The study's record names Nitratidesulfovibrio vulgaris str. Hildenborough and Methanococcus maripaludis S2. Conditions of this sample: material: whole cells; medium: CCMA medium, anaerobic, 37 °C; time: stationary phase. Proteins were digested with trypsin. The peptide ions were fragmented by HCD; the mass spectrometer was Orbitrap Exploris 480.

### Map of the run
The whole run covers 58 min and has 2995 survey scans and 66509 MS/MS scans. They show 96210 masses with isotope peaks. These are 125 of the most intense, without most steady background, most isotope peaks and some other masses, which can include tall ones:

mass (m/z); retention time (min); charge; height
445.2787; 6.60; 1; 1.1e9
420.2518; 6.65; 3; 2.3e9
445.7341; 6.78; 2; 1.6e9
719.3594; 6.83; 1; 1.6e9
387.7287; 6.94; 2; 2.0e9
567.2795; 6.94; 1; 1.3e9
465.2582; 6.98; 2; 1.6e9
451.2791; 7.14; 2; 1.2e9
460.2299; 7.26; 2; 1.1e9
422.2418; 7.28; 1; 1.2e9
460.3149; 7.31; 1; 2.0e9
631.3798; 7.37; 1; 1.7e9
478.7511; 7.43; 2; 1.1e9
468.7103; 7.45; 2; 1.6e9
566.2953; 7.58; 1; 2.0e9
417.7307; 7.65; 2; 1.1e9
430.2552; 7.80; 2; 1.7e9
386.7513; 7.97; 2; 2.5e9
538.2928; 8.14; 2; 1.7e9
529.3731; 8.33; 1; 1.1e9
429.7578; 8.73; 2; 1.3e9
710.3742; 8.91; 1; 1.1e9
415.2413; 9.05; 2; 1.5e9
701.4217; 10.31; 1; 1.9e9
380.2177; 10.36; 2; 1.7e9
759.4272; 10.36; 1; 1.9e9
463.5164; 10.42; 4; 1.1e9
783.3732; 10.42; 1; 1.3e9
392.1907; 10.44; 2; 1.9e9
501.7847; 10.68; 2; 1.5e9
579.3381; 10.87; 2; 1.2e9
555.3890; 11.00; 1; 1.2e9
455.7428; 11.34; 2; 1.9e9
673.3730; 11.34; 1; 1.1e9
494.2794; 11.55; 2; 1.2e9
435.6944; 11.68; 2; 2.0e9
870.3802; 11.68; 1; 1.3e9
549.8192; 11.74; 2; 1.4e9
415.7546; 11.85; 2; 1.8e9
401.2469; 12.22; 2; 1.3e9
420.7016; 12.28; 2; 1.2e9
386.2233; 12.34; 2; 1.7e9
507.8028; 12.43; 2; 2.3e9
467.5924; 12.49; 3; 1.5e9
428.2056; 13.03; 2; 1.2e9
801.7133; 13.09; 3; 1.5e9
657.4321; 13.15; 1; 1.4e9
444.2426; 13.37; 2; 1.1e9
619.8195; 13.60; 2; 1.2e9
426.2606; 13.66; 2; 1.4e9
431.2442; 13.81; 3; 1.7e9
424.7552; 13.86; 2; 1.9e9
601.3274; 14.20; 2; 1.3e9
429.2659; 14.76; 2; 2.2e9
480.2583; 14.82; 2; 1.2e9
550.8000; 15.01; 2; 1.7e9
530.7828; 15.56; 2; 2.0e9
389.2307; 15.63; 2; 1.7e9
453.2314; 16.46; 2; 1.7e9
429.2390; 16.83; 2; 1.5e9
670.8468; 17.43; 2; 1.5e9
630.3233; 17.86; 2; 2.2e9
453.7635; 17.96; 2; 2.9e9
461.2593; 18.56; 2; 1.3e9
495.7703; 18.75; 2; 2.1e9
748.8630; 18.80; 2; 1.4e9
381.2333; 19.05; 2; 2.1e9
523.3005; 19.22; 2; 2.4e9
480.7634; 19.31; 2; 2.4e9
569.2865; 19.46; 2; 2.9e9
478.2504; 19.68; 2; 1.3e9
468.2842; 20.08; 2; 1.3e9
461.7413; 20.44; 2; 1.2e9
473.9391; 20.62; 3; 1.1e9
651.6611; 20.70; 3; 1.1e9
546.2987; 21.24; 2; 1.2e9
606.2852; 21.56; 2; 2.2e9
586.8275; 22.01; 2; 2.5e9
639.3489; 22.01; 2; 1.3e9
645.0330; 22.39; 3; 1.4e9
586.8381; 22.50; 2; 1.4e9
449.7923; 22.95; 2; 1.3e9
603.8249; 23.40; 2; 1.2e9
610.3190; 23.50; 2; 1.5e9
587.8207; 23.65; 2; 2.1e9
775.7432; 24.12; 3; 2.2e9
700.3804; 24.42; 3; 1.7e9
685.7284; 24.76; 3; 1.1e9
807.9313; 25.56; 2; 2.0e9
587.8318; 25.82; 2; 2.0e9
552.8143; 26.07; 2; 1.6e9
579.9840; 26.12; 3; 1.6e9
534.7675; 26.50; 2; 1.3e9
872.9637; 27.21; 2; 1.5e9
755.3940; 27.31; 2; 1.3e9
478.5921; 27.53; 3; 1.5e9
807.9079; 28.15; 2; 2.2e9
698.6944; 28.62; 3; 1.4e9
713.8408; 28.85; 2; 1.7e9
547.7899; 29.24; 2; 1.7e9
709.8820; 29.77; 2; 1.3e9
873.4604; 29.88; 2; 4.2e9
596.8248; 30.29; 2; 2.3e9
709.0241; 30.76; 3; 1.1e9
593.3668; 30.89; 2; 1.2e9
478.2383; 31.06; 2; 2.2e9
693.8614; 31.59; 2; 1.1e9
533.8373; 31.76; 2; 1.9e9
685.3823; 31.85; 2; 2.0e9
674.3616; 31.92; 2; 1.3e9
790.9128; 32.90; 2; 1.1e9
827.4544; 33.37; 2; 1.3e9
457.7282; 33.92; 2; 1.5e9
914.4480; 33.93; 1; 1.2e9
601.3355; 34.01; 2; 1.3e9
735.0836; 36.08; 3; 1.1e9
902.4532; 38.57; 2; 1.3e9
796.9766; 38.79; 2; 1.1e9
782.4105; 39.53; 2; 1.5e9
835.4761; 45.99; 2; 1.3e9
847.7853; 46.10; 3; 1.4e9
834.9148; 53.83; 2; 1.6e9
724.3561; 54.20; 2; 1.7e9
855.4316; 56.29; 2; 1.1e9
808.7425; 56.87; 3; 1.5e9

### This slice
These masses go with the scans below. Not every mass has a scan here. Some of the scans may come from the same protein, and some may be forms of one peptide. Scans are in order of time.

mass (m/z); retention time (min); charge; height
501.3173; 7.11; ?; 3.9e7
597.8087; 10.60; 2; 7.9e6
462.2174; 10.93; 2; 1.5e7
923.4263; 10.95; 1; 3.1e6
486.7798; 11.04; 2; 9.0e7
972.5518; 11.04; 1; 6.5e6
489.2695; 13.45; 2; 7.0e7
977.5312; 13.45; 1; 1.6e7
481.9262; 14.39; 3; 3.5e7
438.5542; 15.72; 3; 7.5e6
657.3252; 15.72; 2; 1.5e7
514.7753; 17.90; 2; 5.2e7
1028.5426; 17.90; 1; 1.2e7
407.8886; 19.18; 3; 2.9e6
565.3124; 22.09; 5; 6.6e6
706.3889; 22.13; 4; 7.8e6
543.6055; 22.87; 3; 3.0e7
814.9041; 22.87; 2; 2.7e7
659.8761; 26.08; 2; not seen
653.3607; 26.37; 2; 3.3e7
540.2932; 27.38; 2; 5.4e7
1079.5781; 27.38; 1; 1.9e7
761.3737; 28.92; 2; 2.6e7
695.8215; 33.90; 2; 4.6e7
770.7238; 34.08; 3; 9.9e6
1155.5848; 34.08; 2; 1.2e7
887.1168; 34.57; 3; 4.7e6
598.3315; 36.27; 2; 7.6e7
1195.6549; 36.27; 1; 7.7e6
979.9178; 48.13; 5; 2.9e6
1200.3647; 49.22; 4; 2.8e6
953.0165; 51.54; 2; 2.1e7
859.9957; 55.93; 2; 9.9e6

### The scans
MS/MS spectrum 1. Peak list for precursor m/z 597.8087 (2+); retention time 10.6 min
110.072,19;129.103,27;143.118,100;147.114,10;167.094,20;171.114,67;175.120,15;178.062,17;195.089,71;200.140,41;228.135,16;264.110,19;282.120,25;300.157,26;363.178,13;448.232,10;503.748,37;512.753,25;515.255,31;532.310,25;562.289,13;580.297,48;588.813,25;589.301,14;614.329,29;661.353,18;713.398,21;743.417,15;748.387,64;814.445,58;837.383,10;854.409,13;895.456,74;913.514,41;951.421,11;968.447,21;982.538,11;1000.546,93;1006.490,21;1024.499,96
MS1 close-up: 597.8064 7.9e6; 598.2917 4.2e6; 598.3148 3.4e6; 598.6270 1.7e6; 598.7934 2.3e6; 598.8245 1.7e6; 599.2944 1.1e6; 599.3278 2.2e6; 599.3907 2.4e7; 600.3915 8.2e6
Likeliest peptide: AVEFSEGAKEK
Match probability: 0.99
From: Large ribosomal subunit protein uL15 (rpl15, Q6LXD1, Methanococcus maripaludis)
Annotation: y1 = 147.114, y5 = 532.310, y6 = 661.353, y7 = 748.387, y8 = 895.456, y8²⁺ = 448.232, y9 = 1024.499, y9²⁺ = 512.753, y10²⁺ = 562.289, b2 = 171.114, b3 = 300.157, y1-H2O = 129.103, y9-H2O = 1006.490, y9-H2O²⁺ = 503.748, a2 = 143.118, internal AK = 200.140
Probable second peptide in the scan: GHSVTVVGPGER [z=2] - y1 = 175.120, b2 = 195.089, b3 = 282.120, y6 = 614.329, y7 = 713.398, y8 = 814.445, y9 = 913.514, y10 = 1000.546

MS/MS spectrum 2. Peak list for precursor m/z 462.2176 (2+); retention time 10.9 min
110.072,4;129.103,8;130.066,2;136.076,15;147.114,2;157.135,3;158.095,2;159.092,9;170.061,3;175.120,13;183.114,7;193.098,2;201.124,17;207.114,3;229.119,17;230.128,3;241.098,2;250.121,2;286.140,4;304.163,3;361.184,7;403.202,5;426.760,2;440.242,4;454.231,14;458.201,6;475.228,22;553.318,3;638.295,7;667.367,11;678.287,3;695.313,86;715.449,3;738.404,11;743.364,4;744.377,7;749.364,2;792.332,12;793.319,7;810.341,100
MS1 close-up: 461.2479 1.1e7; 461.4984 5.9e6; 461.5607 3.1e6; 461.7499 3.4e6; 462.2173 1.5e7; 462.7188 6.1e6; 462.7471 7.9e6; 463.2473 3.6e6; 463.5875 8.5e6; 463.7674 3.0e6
Likeliest peptide: IDGYNGER
Match probability: 0.99
From: Toluene tolerance family protein (DVU_1243, Q72CP0, Nitratidesulfovibrio vulgaris)
Annotation: y1 = 175.120, y2 = 304.163, y3 = 361.184, y4 = 475.228, y5 = 638.295, y6 = 695.313, y7 = 810.341, b2 = 229.119, b3 = 286.140, y1-NH3 = 158.095, y4-NH3 = 458.201, y6-NH3 = 678.287, y7-H2O = 792.332, y7-NH3 = 793.319, a2 = 201.124, imm Y = 136.076

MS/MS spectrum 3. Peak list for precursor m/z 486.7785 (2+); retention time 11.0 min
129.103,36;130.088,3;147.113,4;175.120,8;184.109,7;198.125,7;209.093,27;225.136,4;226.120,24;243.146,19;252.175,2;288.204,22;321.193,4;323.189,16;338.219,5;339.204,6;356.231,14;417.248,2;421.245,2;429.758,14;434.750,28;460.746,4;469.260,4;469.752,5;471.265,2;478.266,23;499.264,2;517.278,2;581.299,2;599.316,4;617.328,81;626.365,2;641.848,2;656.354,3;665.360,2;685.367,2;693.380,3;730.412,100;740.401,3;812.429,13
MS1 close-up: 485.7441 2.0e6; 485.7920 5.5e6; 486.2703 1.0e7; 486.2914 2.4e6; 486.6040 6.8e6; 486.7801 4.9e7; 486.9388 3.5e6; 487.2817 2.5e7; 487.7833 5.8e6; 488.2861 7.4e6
Likeliest peptide: NKIEAEIR
Match probability: 0.95
From: Toluene tolerance family protein (DVU_1243, Q72CP0, Nitratidesulfovibrio vulgaris)
Annotation: y1 = 175.120, y2 = 288.204, y3 = 417.248, y5 = 617.328, y6 = 730.412, y7²⁺ = 429.758, b2 = 243.146, b3 = 356.231, y5-H2O = 599.316, y7-NH3²⁺ = 421.245, b2-H2O = 225.136, b2-NH3 = 226.120, b3-H2O = 338.219, b3-NH3 = 339.204, precursor-NH3²⁺ = 478.266

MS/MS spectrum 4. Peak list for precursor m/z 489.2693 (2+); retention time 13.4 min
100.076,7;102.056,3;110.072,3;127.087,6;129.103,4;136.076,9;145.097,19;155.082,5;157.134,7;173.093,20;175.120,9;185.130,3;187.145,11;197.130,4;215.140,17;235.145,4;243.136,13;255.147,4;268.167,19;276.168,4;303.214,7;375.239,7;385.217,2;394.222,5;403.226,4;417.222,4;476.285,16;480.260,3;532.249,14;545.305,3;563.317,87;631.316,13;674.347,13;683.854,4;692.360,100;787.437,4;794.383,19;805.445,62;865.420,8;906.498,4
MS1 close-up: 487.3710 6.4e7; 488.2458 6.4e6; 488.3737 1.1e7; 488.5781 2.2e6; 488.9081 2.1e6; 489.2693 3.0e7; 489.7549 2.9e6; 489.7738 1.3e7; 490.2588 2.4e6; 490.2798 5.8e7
Likeliest peptide: ATLESTVTR
Match probability: 0.99
From: Toluene tolerance family protein (DVU_1243, Q72CP0, Nitratidesulfovibrio vulgaris)
Annotation: y1 = 175.120, y2 = 276.168, y3 = 375.239, y4 = 476.285, y5 = 563.317, y6 = 692.360, y7 = 805.445, y7²⁺ = 403.226, y8 = 906.498, b2 = 173.093, y5-H2O = 545.305, y6-H2O = 674.347, y7-H2O = 787.437, y7-H2O²⁺ = 394.222, b2-H2O = 155.082, b3-H2O = 268.167, a2 = 145.097, precursor-H2O²⁺ = 480.260, internal TL-CO = 187.145, internal TL-H2O = 197.130, internal TL = 215.140, internal LE = 243.136, imm E = 102.056

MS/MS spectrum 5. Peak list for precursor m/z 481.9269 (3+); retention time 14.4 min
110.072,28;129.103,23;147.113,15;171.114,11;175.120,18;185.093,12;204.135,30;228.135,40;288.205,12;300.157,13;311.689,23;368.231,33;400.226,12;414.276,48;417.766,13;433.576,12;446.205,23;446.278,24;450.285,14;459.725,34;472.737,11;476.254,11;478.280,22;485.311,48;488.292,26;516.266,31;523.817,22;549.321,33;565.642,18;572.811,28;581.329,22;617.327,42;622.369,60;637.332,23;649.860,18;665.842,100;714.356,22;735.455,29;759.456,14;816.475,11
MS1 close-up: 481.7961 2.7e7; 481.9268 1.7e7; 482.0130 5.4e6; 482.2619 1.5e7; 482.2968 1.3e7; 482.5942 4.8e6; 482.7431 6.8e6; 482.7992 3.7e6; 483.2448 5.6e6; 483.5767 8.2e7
Against scan 3, the neutral mass is about 471.22 Da heavier. Shared peaks include scan 3's y1, y2 and y5. Shifted by that mass: scan 3's b2 to 714.356 (b6 here).
Likeliest peptide: DAERNKIEAEIR
Match probability: 0.90
Runners-up: IGELIGGSQREER (0.05)
The evidence is split between these peptides.
From: Toluene tolerance family protein (DVU_1243, Q72CP0, Nitratidesulfovibrio vulgaris)
Annotation for the first candidate: y1 = 175.120, y2 = 288.205, y5 = 617.327, b6 = 714.356, y3-NH3 = 400.226, precursor-NH3³⁺ = 476.254
Probable second peptide in the scan: AGVLHAPLGK [z=2] - y1 = 147.113, y2 = 204.135, b3 = 228.135, y4 = 414.276, b5 = 478.280, y5 = 485.311, b6 = 549.321, y6 = 622.369, y7 = 735.455, b8 = 759.456, b9 = 816.475

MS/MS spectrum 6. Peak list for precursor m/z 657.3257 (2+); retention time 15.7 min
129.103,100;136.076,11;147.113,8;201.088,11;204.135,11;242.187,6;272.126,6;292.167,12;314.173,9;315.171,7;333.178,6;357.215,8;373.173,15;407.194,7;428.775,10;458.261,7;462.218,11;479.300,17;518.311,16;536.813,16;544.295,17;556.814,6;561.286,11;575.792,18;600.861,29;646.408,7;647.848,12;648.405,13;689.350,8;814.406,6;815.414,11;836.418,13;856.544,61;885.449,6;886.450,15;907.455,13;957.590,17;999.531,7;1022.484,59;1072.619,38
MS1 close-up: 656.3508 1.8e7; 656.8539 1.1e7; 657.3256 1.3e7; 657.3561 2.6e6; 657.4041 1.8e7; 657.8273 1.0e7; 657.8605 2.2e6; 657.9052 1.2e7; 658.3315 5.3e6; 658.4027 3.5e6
Likeliest peptide: YKDAFQVEEGK
Match probability: 0.99
From: Large ribosomal subunit protein uL15 (rpl15, Q6LXD1, Methanococcus maripaludis)
Annotation: y1 = 147.113, y2 = 204.135, y3 = 333.178, y4 = 462.218, y5 = 561.286, y6 = 689.350, y7 = 836.418, y8 = 907.455, y9 = 1022.484, y10²⁺ = 575.792, b2 = 292.167, b3 = 407.194, y1-H2O = 129.103, y3-H2O = 315.171, imm Y = 136.076
Probable second peptide in the scan: IKDTPIKPVFR [z=2] - b2 = 242.187, b3 = 357.215, b4 = 458.261, y4 = 518.311, y5 = 646.408, y7 = 856.544, y8 = 957.590, y9 = 1072.619

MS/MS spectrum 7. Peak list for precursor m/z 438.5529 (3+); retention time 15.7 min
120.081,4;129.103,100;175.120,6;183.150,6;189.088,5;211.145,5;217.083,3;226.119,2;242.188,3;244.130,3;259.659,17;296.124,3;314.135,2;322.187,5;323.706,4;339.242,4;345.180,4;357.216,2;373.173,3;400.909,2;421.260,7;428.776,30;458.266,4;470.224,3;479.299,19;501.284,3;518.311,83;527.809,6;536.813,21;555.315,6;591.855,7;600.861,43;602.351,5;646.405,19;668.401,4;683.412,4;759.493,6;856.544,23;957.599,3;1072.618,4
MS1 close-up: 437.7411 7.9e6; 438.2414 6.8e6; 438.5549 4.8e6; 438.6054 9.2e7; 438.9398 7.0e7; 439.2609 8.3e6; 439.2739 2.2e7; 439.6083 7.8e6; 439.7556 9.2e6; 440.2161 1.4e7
Likeliest peptide: YKDAFQVEEGK
Match probability: 0.60
From: Large ribosomal subunit protein uL15 (rpl15, Q6LXD1, Methanococcus maripaludis), if the peptide is right
Annotation: y6²⁺ = 345.180, y1-H2O = 129.103, imm F = 120.081
Probable second peptide in the scan: IKDTPIKPVFR [z=3] - y1 = 175.120, b2 = 242.188, y2 = 322.187, b3 = 357.216, y4 = 518.311, b5 = 555.315, y5 = 646.405, b6 = 668.401, y6 = 759.493, y7 = 856.544, y9 = 1072.618

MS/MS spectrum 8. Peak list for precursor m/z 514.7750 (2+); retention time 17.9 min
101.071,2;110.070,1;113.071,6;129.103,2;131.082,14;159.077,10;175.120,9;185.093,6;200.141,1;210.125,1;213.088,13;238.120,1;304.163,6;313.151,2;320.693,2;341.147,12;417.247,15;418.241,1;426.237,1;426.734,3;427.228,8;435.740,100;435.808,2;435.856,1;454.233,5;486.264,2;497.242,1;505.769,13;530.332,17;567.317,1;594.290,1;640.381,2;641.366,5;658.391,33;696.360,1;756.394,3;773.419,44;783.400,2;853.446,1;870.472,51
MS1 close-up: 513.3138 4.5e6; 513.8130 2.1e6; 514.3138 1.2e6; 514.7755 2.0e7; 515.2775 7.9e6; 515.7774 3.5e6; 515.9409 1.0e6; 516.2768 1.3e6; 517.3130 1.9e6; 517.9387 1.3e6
Likeliest peptide: GTPDQLIER
Match probability: 0.99
From: Toluene tolerance family protein (DVU_1243, Q72CP0, Nitratidesulfovibrio vulgaris)
Annotation: y1 = 175.120, y2 = 304.163, y3 = 417.247, y4 = 530.332, y5 = 658.391, y6 = 773.419, y7 = 870.472, y7²⁺ = 435.740, y8²⁺ = 486.264, b2 = 159.077, y5-H2O = 640.381, y5-NH3 = 641.366, y5-H2O²⁺ = 320.693, y6-NH3 = 756.394, y7-NH3 = 853.446, y7-H2O²⁺ = 426.734, y7-NH3²⁺ = 427.228, b3-H2O = 238.120, b6-H2O = 594.290, a2 = 131.082, precursor-H2O²⁺ = 505.769, internal PD-CO = 185.093, internal PD = 213.088, internal PDQ = 341.147, internal PDQL = 454.233, internal PDQLI = 567.317, internal PDQLIE = 696.360, imm Q = 101.071

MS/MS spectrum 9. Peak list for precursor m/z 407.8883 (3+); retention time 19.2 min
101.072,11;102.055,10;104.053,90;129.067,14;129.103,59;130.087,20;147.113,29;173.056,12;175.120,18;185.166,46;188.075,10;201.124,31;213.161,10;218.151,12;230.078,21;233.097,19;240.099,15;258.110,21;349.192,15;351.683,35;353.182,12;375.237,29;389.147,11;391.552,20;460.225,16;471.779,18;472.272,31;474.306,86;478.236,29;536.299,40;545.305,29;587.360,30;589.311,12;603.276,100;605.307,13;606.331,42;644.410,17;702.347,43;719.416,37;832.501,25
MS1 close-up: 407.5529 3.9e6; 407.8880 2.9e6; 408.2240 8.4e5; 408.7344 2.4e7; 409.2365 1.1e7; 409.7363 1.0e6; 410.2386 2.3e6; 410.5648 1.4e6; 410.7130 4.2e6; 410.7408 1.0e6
Likeliest peptide: no confident match

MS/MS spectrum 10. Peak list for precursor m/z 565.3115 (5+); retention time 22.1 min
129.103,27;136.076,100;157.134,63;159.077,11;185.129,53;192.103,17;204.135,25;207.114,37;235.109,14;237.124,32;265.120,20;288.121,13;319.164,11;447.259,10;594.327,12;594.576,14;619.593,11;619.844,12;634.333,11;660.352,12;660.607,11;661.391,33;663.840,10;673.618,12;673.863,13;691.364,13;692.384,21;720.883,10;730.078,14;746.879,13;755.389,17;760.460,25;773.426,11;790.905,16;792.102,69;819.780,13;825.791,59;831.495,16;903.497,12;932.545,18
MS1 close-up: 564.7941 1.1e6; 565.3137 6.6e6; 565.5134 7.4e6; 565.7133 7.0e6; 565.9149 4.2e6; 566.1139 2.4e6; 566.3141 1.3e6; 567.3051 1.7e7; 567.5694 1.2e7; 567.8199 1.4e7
Likeliest peptide: IAYTGELASTKGDKVEVQTAVTLKDGK
Match probability: 0.90
From: Toluene tolerance family protein (DVU_1243, Q72CP0, Nitratidesulfovibrio vulgaris)
Annotation: y2 = 204.135, y3 = 319.164, y4 = 447.259, y6 = 661.391, y7 = 760.460, y8 = 831.495, y9 = 932.545, y20³⁺ = 692.384, y21³⁺ = 730.078, y23³⁺ = 792.102, y24³⁺ = 825.791, b2 = 185.129, y1-H2O = 129.103, a2 = 157.134, internal TG = 159.077, internal AY-CO = 207.114, internal AY = 235.109, internal YT-CO = 237.124, internal YT = 265.120, internal TGE = 288.121, imm Y = 136.076

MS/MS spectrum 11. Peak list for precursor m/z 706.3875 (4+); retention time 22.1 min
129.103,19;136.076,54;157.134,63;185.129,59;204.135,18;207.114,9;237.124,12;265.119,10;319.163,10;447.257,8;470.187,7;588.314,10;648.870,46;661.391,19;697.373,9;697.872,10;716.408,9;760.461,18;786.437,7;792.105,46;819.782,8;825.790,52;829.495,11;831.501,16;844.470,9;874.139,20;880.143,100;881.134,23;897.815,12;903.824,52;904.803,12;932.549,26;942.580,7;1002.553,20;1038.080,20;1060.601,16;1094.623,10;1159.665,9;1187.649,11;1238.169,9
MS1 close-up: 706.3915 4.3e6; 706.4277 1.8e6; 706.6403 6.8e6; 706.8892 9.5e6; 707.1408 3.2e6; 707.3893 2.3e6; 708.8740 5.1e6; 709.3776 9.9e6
The same neutral mass as scan 10, in a different charge state and at about the same time. The peaks in common include scan 10's y3, y4, y6, y7, y8, y9, y23³⁺ and y24³⁺.
Likeliest peptide: IAYTGELASTKGDKVEVQTAVTLKDGK
Match probability: 0.99
From: Toluene tolerance family protein (DVU_1243, Q72CP0, Nitratidesulfovibrio vulgaris)
Annotation: y2 = 204.135, y3 = 319.163, y4 = 447.257, y6 = 661.391, y7 = 760.461, y8 = 831.501, y9 = 932.549, y10 = 1060.601, y11 = 1159.665, y16²⁺ = 844.470, y19²⁺ = 1002.553, y20²⁺ = 1038.080, y21²⁺ = 1094.623, y23²⁺ = 1187.649, y23³⁺ = 792.105, y24²⁺ = 1238.169, y24³⁺ = 825.790, y25³⁺ = 880.143, y26³⁺ = 903.824, b2 = 185.129, b17³⁺ = 588.314, y1-H2O = 129.103, a2 = 157.134, internal YT-CO = 237.124, internal YT = 265.119, imm Y = 136.076

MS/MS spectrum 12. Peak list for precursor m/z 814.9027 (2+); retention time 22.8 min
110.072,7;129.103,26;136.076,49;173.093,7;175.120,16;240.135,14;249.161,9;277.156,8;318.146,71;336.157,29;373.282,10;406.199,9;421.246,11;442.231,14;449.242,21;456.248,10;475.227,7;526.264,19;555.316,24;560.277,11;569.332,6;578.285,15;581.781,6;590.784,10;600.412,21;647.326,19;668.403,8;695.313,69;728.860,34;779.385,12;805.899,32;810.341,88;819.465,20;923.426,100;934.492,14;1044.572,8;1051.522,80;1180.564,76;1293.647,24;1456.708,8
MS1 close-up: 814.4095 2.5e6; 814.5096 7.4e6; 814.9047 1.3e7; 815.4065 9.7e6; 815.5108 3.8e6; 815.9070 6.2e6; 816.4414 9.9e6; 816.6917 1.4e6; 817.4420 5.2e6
Compared with scan 2, the neutral mass is about 705.37 Da heavier. The peaks in common include that scan's y1, y4, y6 and y7. Moved by the same mass: scan 2's b2 to 934.492 (b8 here).
Likeliest peptide: ATYLEKIDGYNGER
Match probability: 0.99
From: Toluene tolerance family protein (DVU_1243, Q72CP0, Nitratidesulfovibrio vulgaris)
Annotation: y1 = 175.120, y4 = 475.227, y6 = 695.313, y7 = 810.341, y8 = 923.426, y9 = 1051.522, y9²⁺ = 526.264, y10 = 1180.564, y10²⁺ = 590.784, y11 = 1293.647, y11²⁺ = 647.326, y12 = 1456.708, y12²⁺ = 728.860, y13²⁺ = 779.385, b2 = 173.093, b3 = 336.157, b4 = 449.242, b5 = 578.285, b7 = 819.465, b8 = 934.492, y10-H2O²⁺ = 581.781, b3-H2O = 318.146, b5-H2O = 560.277, a4 = 421.246, precursor-H2O²⁺ = 805.899, internal YL-CO = 249.161, internal YL = 277.156, internal YLE = 406.199, imm Y = 136.076

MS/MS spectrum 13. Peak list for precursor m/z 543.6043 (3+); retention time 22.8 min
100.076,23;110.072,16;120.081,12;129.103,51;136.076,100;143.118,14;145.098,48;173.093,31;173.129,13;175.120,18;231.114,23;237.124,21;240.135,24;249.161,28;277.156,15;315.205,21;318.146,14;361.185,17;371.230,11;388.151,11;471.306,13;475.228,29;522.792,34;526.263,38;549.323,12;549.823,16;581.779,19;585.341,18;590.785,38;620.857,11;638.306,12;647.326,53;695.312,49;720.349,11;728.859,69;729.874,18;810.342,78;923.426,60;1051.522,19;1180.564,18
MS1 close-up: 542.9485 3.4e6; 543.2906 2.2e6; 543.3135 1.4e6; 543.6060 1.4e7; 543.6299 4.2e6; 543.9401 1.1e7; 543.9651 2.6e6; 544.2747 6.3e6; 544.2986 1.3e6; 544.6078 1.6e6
The same neutral mass as scan 12, at another charge and at about the same time. Recurring here: that scan's y7, y8, y9, y9²⁺, y10, y10²⁺, y11²⁺ and y12²⁺.
Likeliest peptide: ATYLEKIDGYNGER
Match probability: 0.99
From: Toluene tolerance family protein (DVU_1243, Q72CP0, Nitratidesulfovibrio vulgaris)
Annotation: y1 = 175.120, y3 = 361.185, y4 = 475.228, y6 = 695.312, y7 = 810.342, y8 = 923.426, y9 = 1051.522, y9²⁺ = 526.263, y10 = 1180.564, y10²⁺ = 590.785, y11²⁺ = 647.326, y12²⁺ = 728.859, b2 = 173.093, y10-H2O²⁺ = 581.779, y12-NH3²⁺ = 720.349, b3-H2O = 318.146, a2 = 145.098, internal YL-CO = 249.161, internal YL = 277.156, internal LEK = 371.230, imm Y = 136.076

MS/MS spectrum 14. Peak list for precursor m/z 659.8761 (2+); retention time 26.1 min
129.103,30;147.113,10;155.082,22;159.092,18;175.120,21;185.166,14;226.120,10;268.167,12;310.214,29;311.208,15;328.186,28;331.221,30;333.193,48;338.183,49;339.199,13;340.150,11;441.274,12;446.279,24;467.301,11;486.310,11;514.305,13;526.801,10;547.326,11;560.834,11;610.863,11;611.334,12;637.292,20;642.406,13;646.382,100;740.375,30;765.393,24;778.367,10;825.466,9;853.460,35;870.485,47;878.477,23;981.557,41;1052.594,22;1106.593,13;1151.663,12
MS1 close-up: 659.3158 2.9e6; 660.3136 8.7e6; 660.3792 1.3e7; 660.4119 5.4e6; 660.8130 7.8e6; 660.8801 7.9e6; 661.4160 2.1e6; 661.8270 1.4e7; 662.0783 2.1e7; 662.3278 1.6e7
Likeliest peptide: VLDILKSPDYR
Match probability: 0.99
From: Toluene tolerance family protein (DVU_1243, Q72CP0, Nitratidesulfovibrio vulgaris)
Annotation: y1 = 175.120, y2 = 338.183, y5 = 637.292, y6 = 765.393, y7 = 878.477, y9 = 1106.593, b3 = 328.186, b4 = 441.274, b9 = 981.557, a2 = 185.166

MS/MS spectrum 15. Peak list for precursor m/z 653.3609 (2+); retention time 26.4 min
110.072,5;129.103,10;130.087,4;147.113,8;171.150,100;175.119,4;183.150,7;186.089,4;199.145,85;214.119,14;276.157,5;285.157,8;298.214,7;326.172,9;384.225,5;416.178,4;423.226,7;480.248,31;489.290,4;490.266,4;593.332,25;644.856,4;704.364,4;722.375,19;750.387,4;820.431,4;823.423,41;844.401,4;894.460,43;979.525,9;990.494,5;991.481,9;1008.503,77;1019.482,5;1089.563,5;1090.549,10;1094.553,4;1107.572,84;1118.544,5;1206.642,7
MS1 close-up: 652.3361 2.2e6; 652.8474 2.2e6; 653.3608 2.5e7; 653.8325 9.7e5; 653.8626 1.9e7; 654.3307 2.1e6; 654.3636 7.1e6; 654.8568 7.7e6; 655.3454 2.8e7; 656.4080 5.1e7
Likeliest peptide: VVVNATEIGFEK
Match probability: 0.99
From: Large ribosomal subunit protein uL15 (rpl15, Q6LXD1, Methanococcus maripaludis)
Annotation: y1 = 147.113, y2 = 276.157, y3 = 423.226, y4 = 480.248, y5 = 593.332, y6 = 722.375, y7 = 823.423, y8 = 894.460, y9 = 1008.503, y10 = 1107.572, y11 = 1206.642, b2 = 199.145, b3 = 298.214, y1-H2O = 129.103, y1-NH3 = 130.087, y6-H2O = 704.364, y9-H2O = 990.494, y9-NH3 = 991.481, y10-H2O = 1089.563, y10-NH3 = 1090.549, a2 = 171.150, internal NA = 186.089, internal VN = 214.119, internal VNA = 285.157, internal VVNA = 384.225, internal NATE = 416.178

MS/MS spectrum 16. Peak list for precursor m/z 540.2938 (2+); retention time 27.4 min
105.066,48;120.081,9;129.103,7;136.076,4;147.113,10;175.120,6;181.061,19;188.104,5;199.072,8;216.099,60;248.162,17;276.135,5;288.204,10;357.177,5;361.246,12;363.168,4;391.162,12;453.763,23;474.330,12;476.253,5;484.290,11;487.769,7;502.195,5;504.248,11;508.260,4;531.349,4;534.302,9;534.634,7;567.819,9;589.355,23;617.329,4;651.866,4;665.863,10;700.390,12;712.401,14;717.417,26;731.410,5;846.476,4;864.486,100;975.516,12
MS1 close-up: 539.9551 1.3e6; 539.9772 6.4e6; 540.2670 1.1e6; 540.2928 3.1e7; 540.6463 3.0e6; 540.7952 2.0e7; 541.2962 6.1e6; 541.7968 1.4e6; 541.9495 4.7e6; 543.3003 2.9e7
Likeliest peptide: SQFQDLLTK
Match probability: 0.99
From: Toluene tolerance family protein (DVU_1243, Q72CP0, Nitratidesulfovibrio vulgaris)
Annotation: y1 = 147.113, y2 = 248.162, y3 = 361.246, y4 = 474.330, y5 = 589.355, y6 = 717.417, y7 = 864.486, b2 = 216.099, b3 = 363.168, y1-H2O = 129.103, y6-NH3 = 700.390, y7-H2O = 846.476, y8-NH3 = 975.516, y8-H2O²⁺ = 487.769, b2-NH3 = 199.072, a2 = 188.104, internal QF = 276.135, internal QDL = 357.177, internal FQD = 391.162, internal FQDL = 504.248, imm F = 120.081

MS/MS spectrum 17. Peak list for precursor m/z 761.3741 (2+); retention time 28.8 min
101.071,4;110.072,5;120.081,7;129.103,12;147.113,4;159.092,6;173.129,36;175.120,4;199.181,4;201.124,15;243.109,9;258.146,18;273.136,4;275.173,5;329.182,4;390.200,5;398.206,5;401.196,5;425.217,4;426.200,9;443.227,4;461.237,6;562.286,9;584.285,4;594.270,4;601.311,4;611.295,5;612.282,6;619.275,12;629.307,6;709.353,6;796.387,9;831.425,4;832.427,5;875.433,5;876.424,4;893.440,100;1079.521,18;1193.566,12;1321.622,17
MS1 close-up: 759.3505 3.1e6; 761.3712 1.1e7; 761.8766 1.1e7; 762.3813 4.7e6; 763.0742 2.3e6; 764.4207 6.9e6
Likeliest peptide: TVGANWPSFTADQK
Match probability: 0.99
From: Toluene tolerance family protein (DVU_1243, Q72CP0, Nitratidesulfovibrio vulgaris)
Annotation: y1 = 147.113, y2 = 275.173, y3 = 390.200, y4 = 461.237, y5 = 562.286, y6 = 709.353, y7 = 796.387, y8 = 893.440, y9 = 1079.521, y10 = 1193.566, y12 = 1321.622, b2 = 201.124, b3 = 258.146, b4 = 329.182, b5 = 443.227, b6 = 629.307, y1-H2O = 129.103, y8-H2O = 875.433, b5-H2O = 425.217, b5-NH3 = 426.200, b6-H2O = 611.295, b6-NH3 = 612.282, a2 = 173.129, a6 = 601.311, internal GAN = 243.109, internal PSFTAD = 619.275, imm Q = 101.071, imm F = 120.081, imm W = 159.092

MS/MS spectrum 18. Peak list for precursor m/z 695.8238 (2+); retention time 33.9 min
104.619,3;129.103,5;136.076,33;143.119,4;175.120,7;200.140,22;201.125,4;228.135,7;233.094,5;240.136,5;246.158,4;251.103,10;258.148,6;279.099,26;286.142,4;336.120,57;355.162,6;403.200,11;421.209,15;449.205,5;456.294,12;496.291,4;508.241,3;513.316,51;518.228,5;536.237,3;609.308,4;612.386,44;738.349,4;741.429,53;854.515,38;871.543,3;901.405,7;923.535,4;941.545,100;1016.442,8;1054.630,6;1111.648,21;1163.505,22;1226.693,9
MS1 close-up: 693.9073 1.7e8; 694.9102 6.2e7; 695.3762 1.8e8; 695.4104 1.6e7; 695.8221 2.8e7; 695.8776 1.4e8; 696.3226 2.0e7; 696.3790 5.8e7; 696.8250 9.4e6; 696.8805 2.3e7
Likeliest peptide: NIFDYEEFSAR
Match probability: 0.99
From: Toluene tolerance family protein (DVU_1243, Q72CP0, Nitratidesulfovibrio vulgaris)
Annotation: y1 = 175.120, y2 = 246.158, y5 = 609.308, y6 = 738.349, y7 = 901.405, y8 = 1016.442, y9 = 1163.505, b2 = 228.135, a2 = 200.140, imm Y = 136.076
Probable second peptide in the scan: YDGLSLEVGPLAR [z=2] - b2 = 279.099, b3 = 336.120, b4 = 449.205, y4 = 456.294, y5 = 513.316, b5 = 536.237, y6 = 612.386, y7 = 741.429, y8 = 854.515, y9 = 941.545, y10 = 1054.630, y11 = 1111.648

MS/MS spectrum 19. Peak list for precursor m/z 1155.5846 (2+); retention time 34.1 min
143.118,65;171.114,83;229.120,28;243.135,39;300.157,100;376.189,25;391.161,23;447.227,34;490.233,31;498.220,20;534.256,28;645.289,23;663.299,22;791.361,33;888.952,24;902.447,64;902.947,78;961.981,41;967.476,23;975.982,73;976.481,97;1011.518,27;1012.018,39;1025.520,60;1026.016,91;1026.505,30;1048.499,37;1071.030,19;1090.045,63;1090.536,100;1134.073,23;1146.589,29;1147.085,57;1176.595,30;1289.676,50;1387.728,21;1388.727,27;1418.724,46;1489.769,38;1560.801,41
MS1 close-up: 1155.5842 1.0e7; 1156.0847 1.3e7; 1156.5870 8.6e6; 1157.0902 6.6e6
Likeliest peptide: AVEFSEGAKEKIEAAGGEFVEL
Match probability: 0.99
From: Large ribosomal subunit protein uL15 (rpl15, Q6LXD1, Methanococcus maripaludis)
Annotation: y17²⁺ = 888.952, b2 = 171.114, b3 = 300.157, b4 = 447.227, b5 = 534.256, b6 = 663.299, b8 = 791.361, b10 = 1048.499, b11 = 1176.595, b12 = 1289.676, b13 = 1418.724, b14 = 1489.769, b15 = 1560.801, b18²⁺ = 902.447, b19²⁺ = 975.982, b20²⁺ = 1025.520, b21²⁺ = 1090.045, y2-H2O = 243.135, b6-H2O = 645.289, b19-NH3²⁺ = 967.476, a2 = 143.118, precursor-H2O²⁺ = 1146.589, internal VE = 229.120, internal VEF = 376.189, internal GGEF = 391.161, b18²⁺+i = 902.947, b19²⁺+i = 976.481, b20²⁺+i = 1026.016, precursor-H2O²⁺+i = 1147.085

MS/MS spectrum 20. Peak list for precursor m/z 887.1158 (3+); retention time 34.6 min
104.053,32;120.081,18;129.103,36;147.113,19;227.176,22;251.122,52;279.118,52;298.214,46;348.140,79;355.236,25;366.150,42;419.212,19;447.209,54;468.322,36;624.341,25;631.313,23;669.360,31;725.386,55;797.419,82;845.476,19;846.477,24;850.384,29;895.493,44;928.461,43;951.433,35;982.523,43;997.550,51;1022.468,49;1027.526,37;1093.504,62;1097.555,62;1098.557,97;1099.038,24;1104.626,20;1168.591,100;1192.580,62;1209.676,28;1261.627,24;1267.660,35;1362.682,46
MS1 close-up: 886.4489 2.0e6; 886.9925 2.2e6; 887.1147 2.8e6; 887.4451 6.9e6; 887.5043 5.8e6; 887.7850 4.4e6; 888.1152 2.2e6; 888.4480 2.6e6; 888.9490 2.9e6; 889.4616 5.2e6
Likeliest peptide: MFSVPGKVDTAQMVADSGITSGSFVK
Match probability: 0.90
From: Uncharacterized protein (MMP1193, Q6LY00, Methanococcus maripaludis)
Annotation: y1 = 147.113, y6 = 624.341, y7 = 725.386, y9 = 895.493, y10 = 982.523, y11 = 1097.555, y12 = 1168.591, y13 = 1267.660, b2 = 279.118, b3 = 366.150, b12 = 1261.627, b12²⁺ = 631.313, y1-H2O = 129.103, b3-H2O = 348.140, b4-H2O = 447.209, a2 = 251.122, imm M = 104.053, imm F = 120.081

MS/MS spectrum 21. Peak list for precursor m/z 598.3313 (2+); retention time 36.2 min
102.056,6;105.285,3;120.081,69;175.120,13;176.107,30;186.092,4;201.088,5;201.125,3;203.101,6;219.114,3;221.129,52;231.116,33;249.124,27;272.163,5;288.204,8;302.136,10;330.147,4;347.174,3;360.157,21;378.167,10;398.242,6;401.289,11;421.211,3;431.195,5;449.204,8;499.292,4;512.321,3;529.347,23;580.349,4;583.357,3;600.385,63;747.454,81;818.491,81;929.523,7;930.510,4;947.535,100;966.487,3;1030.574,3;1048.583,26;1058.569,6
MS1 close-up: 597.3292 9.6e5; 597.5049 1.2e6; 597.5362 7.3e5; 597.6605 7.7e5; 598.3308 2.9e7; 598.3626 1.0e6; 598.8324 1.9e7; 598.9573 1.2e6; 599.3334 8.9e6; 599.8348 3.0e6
Likeliest peptide: FTEAFAQLLR
Match probability: 0.99
From: Toluene tolerance family protein (DVU_1243, Q72CP0, Nitratidesulfovibrio vulgaris)
Annotation: y1 = 175.120, y2 = 288.204, y3 = 401.289, y4 = 529.347, y5 = 600.385, y6 = 747.454, y7 = 818.491, y8 = 947.535, y9 = 1048.583, b2 = 249.124, b3 = 378.167, b4 = 449.204, y4-NH3 = 512.321, y5-NH3 = 583.357, y8-H2O = 929.523, y8-NH3 = 930.510, y9-H2O = 1030.574, b2-H2O = 231.116, b3-H2O = 360.157, b4-H2O = 431.195, a2 = 221.129, a4 = 421.211, internal EA = 201.088, internal AF = 219.114, internal TEA = 302.136, internal FAQ = 347.174, imm E = 102.056, imm F = 120.081

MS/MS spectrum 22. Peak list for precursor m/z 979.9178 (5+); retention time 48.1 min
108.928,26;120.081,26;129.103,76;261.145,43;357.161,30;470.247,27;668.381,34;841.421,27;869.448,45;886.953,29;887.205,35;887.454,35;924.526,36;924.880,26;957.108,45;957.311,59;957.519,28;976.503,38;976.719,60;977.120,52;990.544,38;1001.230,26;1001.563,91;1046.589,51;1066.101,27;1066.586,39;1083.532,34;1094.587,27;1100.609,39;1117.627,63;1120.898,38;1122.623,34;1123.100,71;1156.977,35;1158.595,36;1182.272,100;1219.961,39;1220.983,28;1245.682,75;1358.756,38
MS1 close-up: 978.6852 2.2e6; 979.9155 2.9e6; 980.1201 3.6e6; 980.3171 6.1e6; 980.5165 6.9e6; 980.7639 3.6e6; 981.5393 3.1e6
Likeliest peptide: no confident match

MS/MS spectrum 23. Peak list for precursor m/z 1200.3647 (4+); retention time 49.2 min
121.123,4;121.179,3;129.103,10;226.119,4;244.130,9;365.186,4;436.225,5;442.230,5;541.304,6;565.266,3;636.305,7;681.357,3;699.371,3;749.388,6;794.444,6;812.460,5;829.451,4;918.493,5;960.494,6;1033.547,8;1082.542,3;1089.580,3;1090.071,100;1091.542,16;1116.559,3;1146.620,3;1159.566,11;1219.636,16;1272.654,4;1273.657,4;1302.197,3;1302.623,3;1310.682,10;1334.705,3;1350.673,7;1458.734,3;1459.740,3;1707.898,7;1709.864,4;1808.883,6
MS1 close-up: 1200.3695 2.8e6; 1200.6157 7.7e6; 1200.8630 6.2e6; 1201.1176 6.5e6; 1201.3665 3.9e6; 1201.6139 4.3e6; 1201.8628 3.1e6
Likeliest peptide: AQFMNYQEIDKIILSLRDLNPNSLIVTQNWEFMAPEEFLK
Match probability: 0.50
From: G3E family GTPase (yciC, A0A2L1C881, Methanococcus maripaludis), if the peptide is right
Annotation: y18²⁺ = 1091.542, y22²⁺ = 1310.682, b14 = 1707.898, b18²⁺ = 1090.071, b19²⁺ = 1146.620, y1-H2O = 129.103, y18-H2O²⁺ = 1082.542, internal DK = 244.130

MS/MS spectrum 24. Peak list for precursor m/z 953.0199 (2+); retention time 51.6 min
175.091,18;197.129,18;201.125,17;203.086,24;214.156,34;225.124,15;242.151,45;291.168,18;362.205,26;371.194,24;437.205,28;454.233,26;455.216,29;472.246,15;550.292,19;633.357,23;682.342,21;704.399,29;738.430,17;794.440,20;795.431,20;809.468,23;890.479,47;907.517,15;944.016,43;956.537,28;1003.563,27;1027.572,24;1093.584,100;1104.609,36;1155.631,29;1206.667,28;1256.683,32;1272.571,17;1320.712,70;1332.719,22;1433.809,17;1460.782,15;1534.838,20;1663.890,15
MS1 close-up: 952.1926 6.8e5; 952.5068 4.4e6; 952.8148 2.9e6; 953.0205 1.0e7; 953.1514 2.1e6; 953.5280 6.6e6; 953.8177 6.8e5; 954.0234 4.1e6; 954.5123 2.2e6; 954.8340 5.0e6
Likeliest peptide: QLETINIGELEEYILK
Match probability: 0.99
From: Large ribosomal subunit protein uL15 (rpl15, Q6LXD1, Methanococcus maripaludis)
Annotation: y6 = 794.440, y7 = 907.517, y9 = 1093.584, y10 = 1206.667, y11 = 1320.712, y12 = 1433.809, y13 = 1534.838, y14 = 1663.890, b2 = 242.151, b3 = 371.194, b4 = 472.246, b2-NH3 = 225.124, b4-H2O = 454.233, b4-NH3 = 455.216, b6-NH3 = 682.342, b7-NH3 = 795.431, a2 = 214.156, precursor-H2O²⁺ = 944.016
Probable second peptide in the scan: AMLQQDLTLWASAIASGK [z=2] - b2 = 203.086, y3 = 291.168, y4 = 362.205, y7 = 633.357, y8 = 704.399, y9 = 890.479, y10 = 1003.563, y11 = 1104.609, y13 = 1332.719, y14 = 1460.782

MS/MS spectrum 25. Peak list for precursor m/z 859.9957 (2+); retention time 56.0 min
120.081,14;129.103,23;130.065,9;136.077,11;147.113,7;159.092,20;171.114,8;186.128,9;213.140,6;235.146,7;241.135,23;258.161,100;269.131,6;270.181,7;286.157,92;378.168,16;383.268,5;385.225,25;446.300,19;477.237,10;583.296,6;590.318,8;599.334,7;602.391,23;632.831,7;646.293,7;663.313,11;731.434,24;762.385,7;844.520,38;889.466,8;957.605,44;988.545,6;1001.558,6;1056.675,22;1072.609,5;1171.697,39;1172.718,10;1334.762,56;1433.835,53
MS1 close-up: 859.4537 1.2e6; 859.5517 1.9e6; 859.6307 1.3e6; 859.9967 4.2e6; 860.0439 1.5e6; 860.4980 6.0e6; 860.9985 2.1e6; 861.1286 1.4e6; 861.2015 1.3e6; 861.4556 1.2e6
Likeliest peptide: WVVYDVIIEGVSLVK
Match probability: 0.99
From: Toluene tolerance family protein (DVU_1243, Q72CP0, Nitratidesulfovibrio vulgaris)
Annotation: y1 = 147.113, y4 = 446.300, y6 = 602.391, y7 = 731.434, y8 = 844.520, y9 = 957.605, y10 = 1056.675, y11 = 1171.697, y12 = 1334.762, y13 = 1433.835, b2 = 286.157, b3 = 385.225, b5 = 663.313, b6 = 762.385, b8 = 988.545, y1-H2O = 129.103, a2 = 258.161, internal VYD = 378.168, internal VVYD = 477.237, imm Y = 136.077, imm W = 159.092

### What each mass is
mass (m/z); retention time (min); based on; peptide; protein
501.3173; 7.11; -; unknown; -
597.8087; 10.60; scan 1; AVEFSEGAKEK; rpl15
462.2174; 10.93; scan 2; IDGYNGER; Toluene tolerance family protein (Q72CP0)
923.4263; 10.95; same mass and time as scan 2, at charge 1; IDGYNGER; Toluene tolerance family protein (Q72CP0)
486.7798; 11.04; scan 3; NKIEAEIR; Toluene tolerance family protein (Q72CP0)
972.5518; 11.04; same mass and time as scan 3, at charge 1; NKIEAEIR; Toluene tolerance family protein (Q72CP0)
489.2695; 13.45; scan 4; ATLESTVTR; Toluene tolerance family protein (Q72CP0)
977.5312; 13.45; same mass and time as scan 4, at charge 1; ATLESTVTR; Toluene tolerance family protein (Q72CP0)
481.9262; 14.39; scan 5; DAERNKIEAEIR; Toluene tolerance family protein (Q72CP0)
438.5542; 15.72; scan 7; YKDAFQVEEGK (uncertain); rpl15, if the peptide is right
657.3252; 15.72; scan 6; YKDAFQVEEGK; rpl15
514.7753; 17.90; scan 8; GTPDQLIER; Toluene tolerance family protein (Q72CP0)
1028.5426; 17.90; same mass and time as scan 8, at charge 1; GTPDQLIER; Toluene tolerance family protein (Q72CP0)
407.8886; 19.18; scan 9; unknown; -
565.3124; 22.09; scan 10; IAYTGELASTKGDKVEVQTAVTLKDGK; Toluene tolerance family protein (Q72CP0)
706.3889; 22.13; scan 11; IAYTGELASTKGDKVEVQTAVTLKDGK; Toluene tolerance family protein (Q72CP0)
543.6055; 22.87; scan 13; ATYLEKIDGYNGER; Toluene tolerance family protein (Q72CP0)
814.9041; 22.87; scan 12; ATYLEKIDGYNGER; Toluene tolerance family protein (Q72CP0)
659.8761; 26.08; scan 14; VLDILKSPDYR; Toluene tolerance family protein (Q72CP0)
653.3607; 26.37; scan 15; VVVNATEIGFEK; rpl15
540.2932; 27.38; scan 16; SQFQDLLTK; Toluene tolerance family protein (Q72CP0)
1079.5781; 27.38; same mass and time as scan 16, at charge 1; SQFQDLLTK; Toluene tolerance family protein (Q72CP0)
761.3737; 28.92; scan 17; TVGANWPSFTADQK; Toluene tolerance family protein (Q72CP0)
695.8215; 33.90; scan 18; NIFDYEEFSAR; Toluene tolerance family protein (Q72CP0)
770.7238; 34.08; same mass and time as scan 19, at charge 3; AVEFSEGAKEKIEAAGGEFVEL; rpl15
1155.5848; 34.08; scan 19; AVEFSEGAKEKIEAAGGEFVEL; rpl15
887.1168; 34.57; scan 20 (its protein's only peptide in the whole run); MFSVPGKVDTAQMVADSGITSGSFVK; Uncharacterized protein (Q6LY00) (rests on one peptide)
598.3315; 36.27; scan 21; FTEAFAQLLR; Toluene tolerance family protein (Q72CP0)
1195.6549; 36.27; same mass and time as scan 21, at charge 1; FTEAFAQLLR; Toluene tolerance family protein (Q72CP0)
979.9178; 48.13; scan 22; unknown; -
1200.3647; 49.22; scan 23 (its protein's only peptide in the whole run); AQFMNYQEIDKIILSLRDLNPNSLIVTQNWEFMAPEEFLK (uncertain); yciC, if the peptide is right (rests on one peptide)
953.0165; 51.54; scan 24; QLETINIGELEEYILK; rpl15
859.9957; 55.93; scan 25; WVVYDVIIEGVSLVK; Toluene tolerance family protein (Q72CP0)

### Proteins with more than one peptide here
- Scans 1, 6, 15, 19 and 24: 5 peptides of Large ribosomal subunit protein uL15 (rpl15, Q6LXD1, Methanococcus maripaludis). These scans cover residues 69-107 and 122-143 of its 143 residues. Scan 7 may belong here too.
- Scans 2, 3, 4, 5, 8, 10, 11, 12, 13, 14, 16, 17, 18, 21 and 25: 13 peptides of Toluene tolerance family protein (DVU_1243, Q72CP0, Nitratidesulfovibrio vulgaris). These scans cover residues 32-51, 57-93, 96-146, 161-175 and 179-196 of its 210 residues.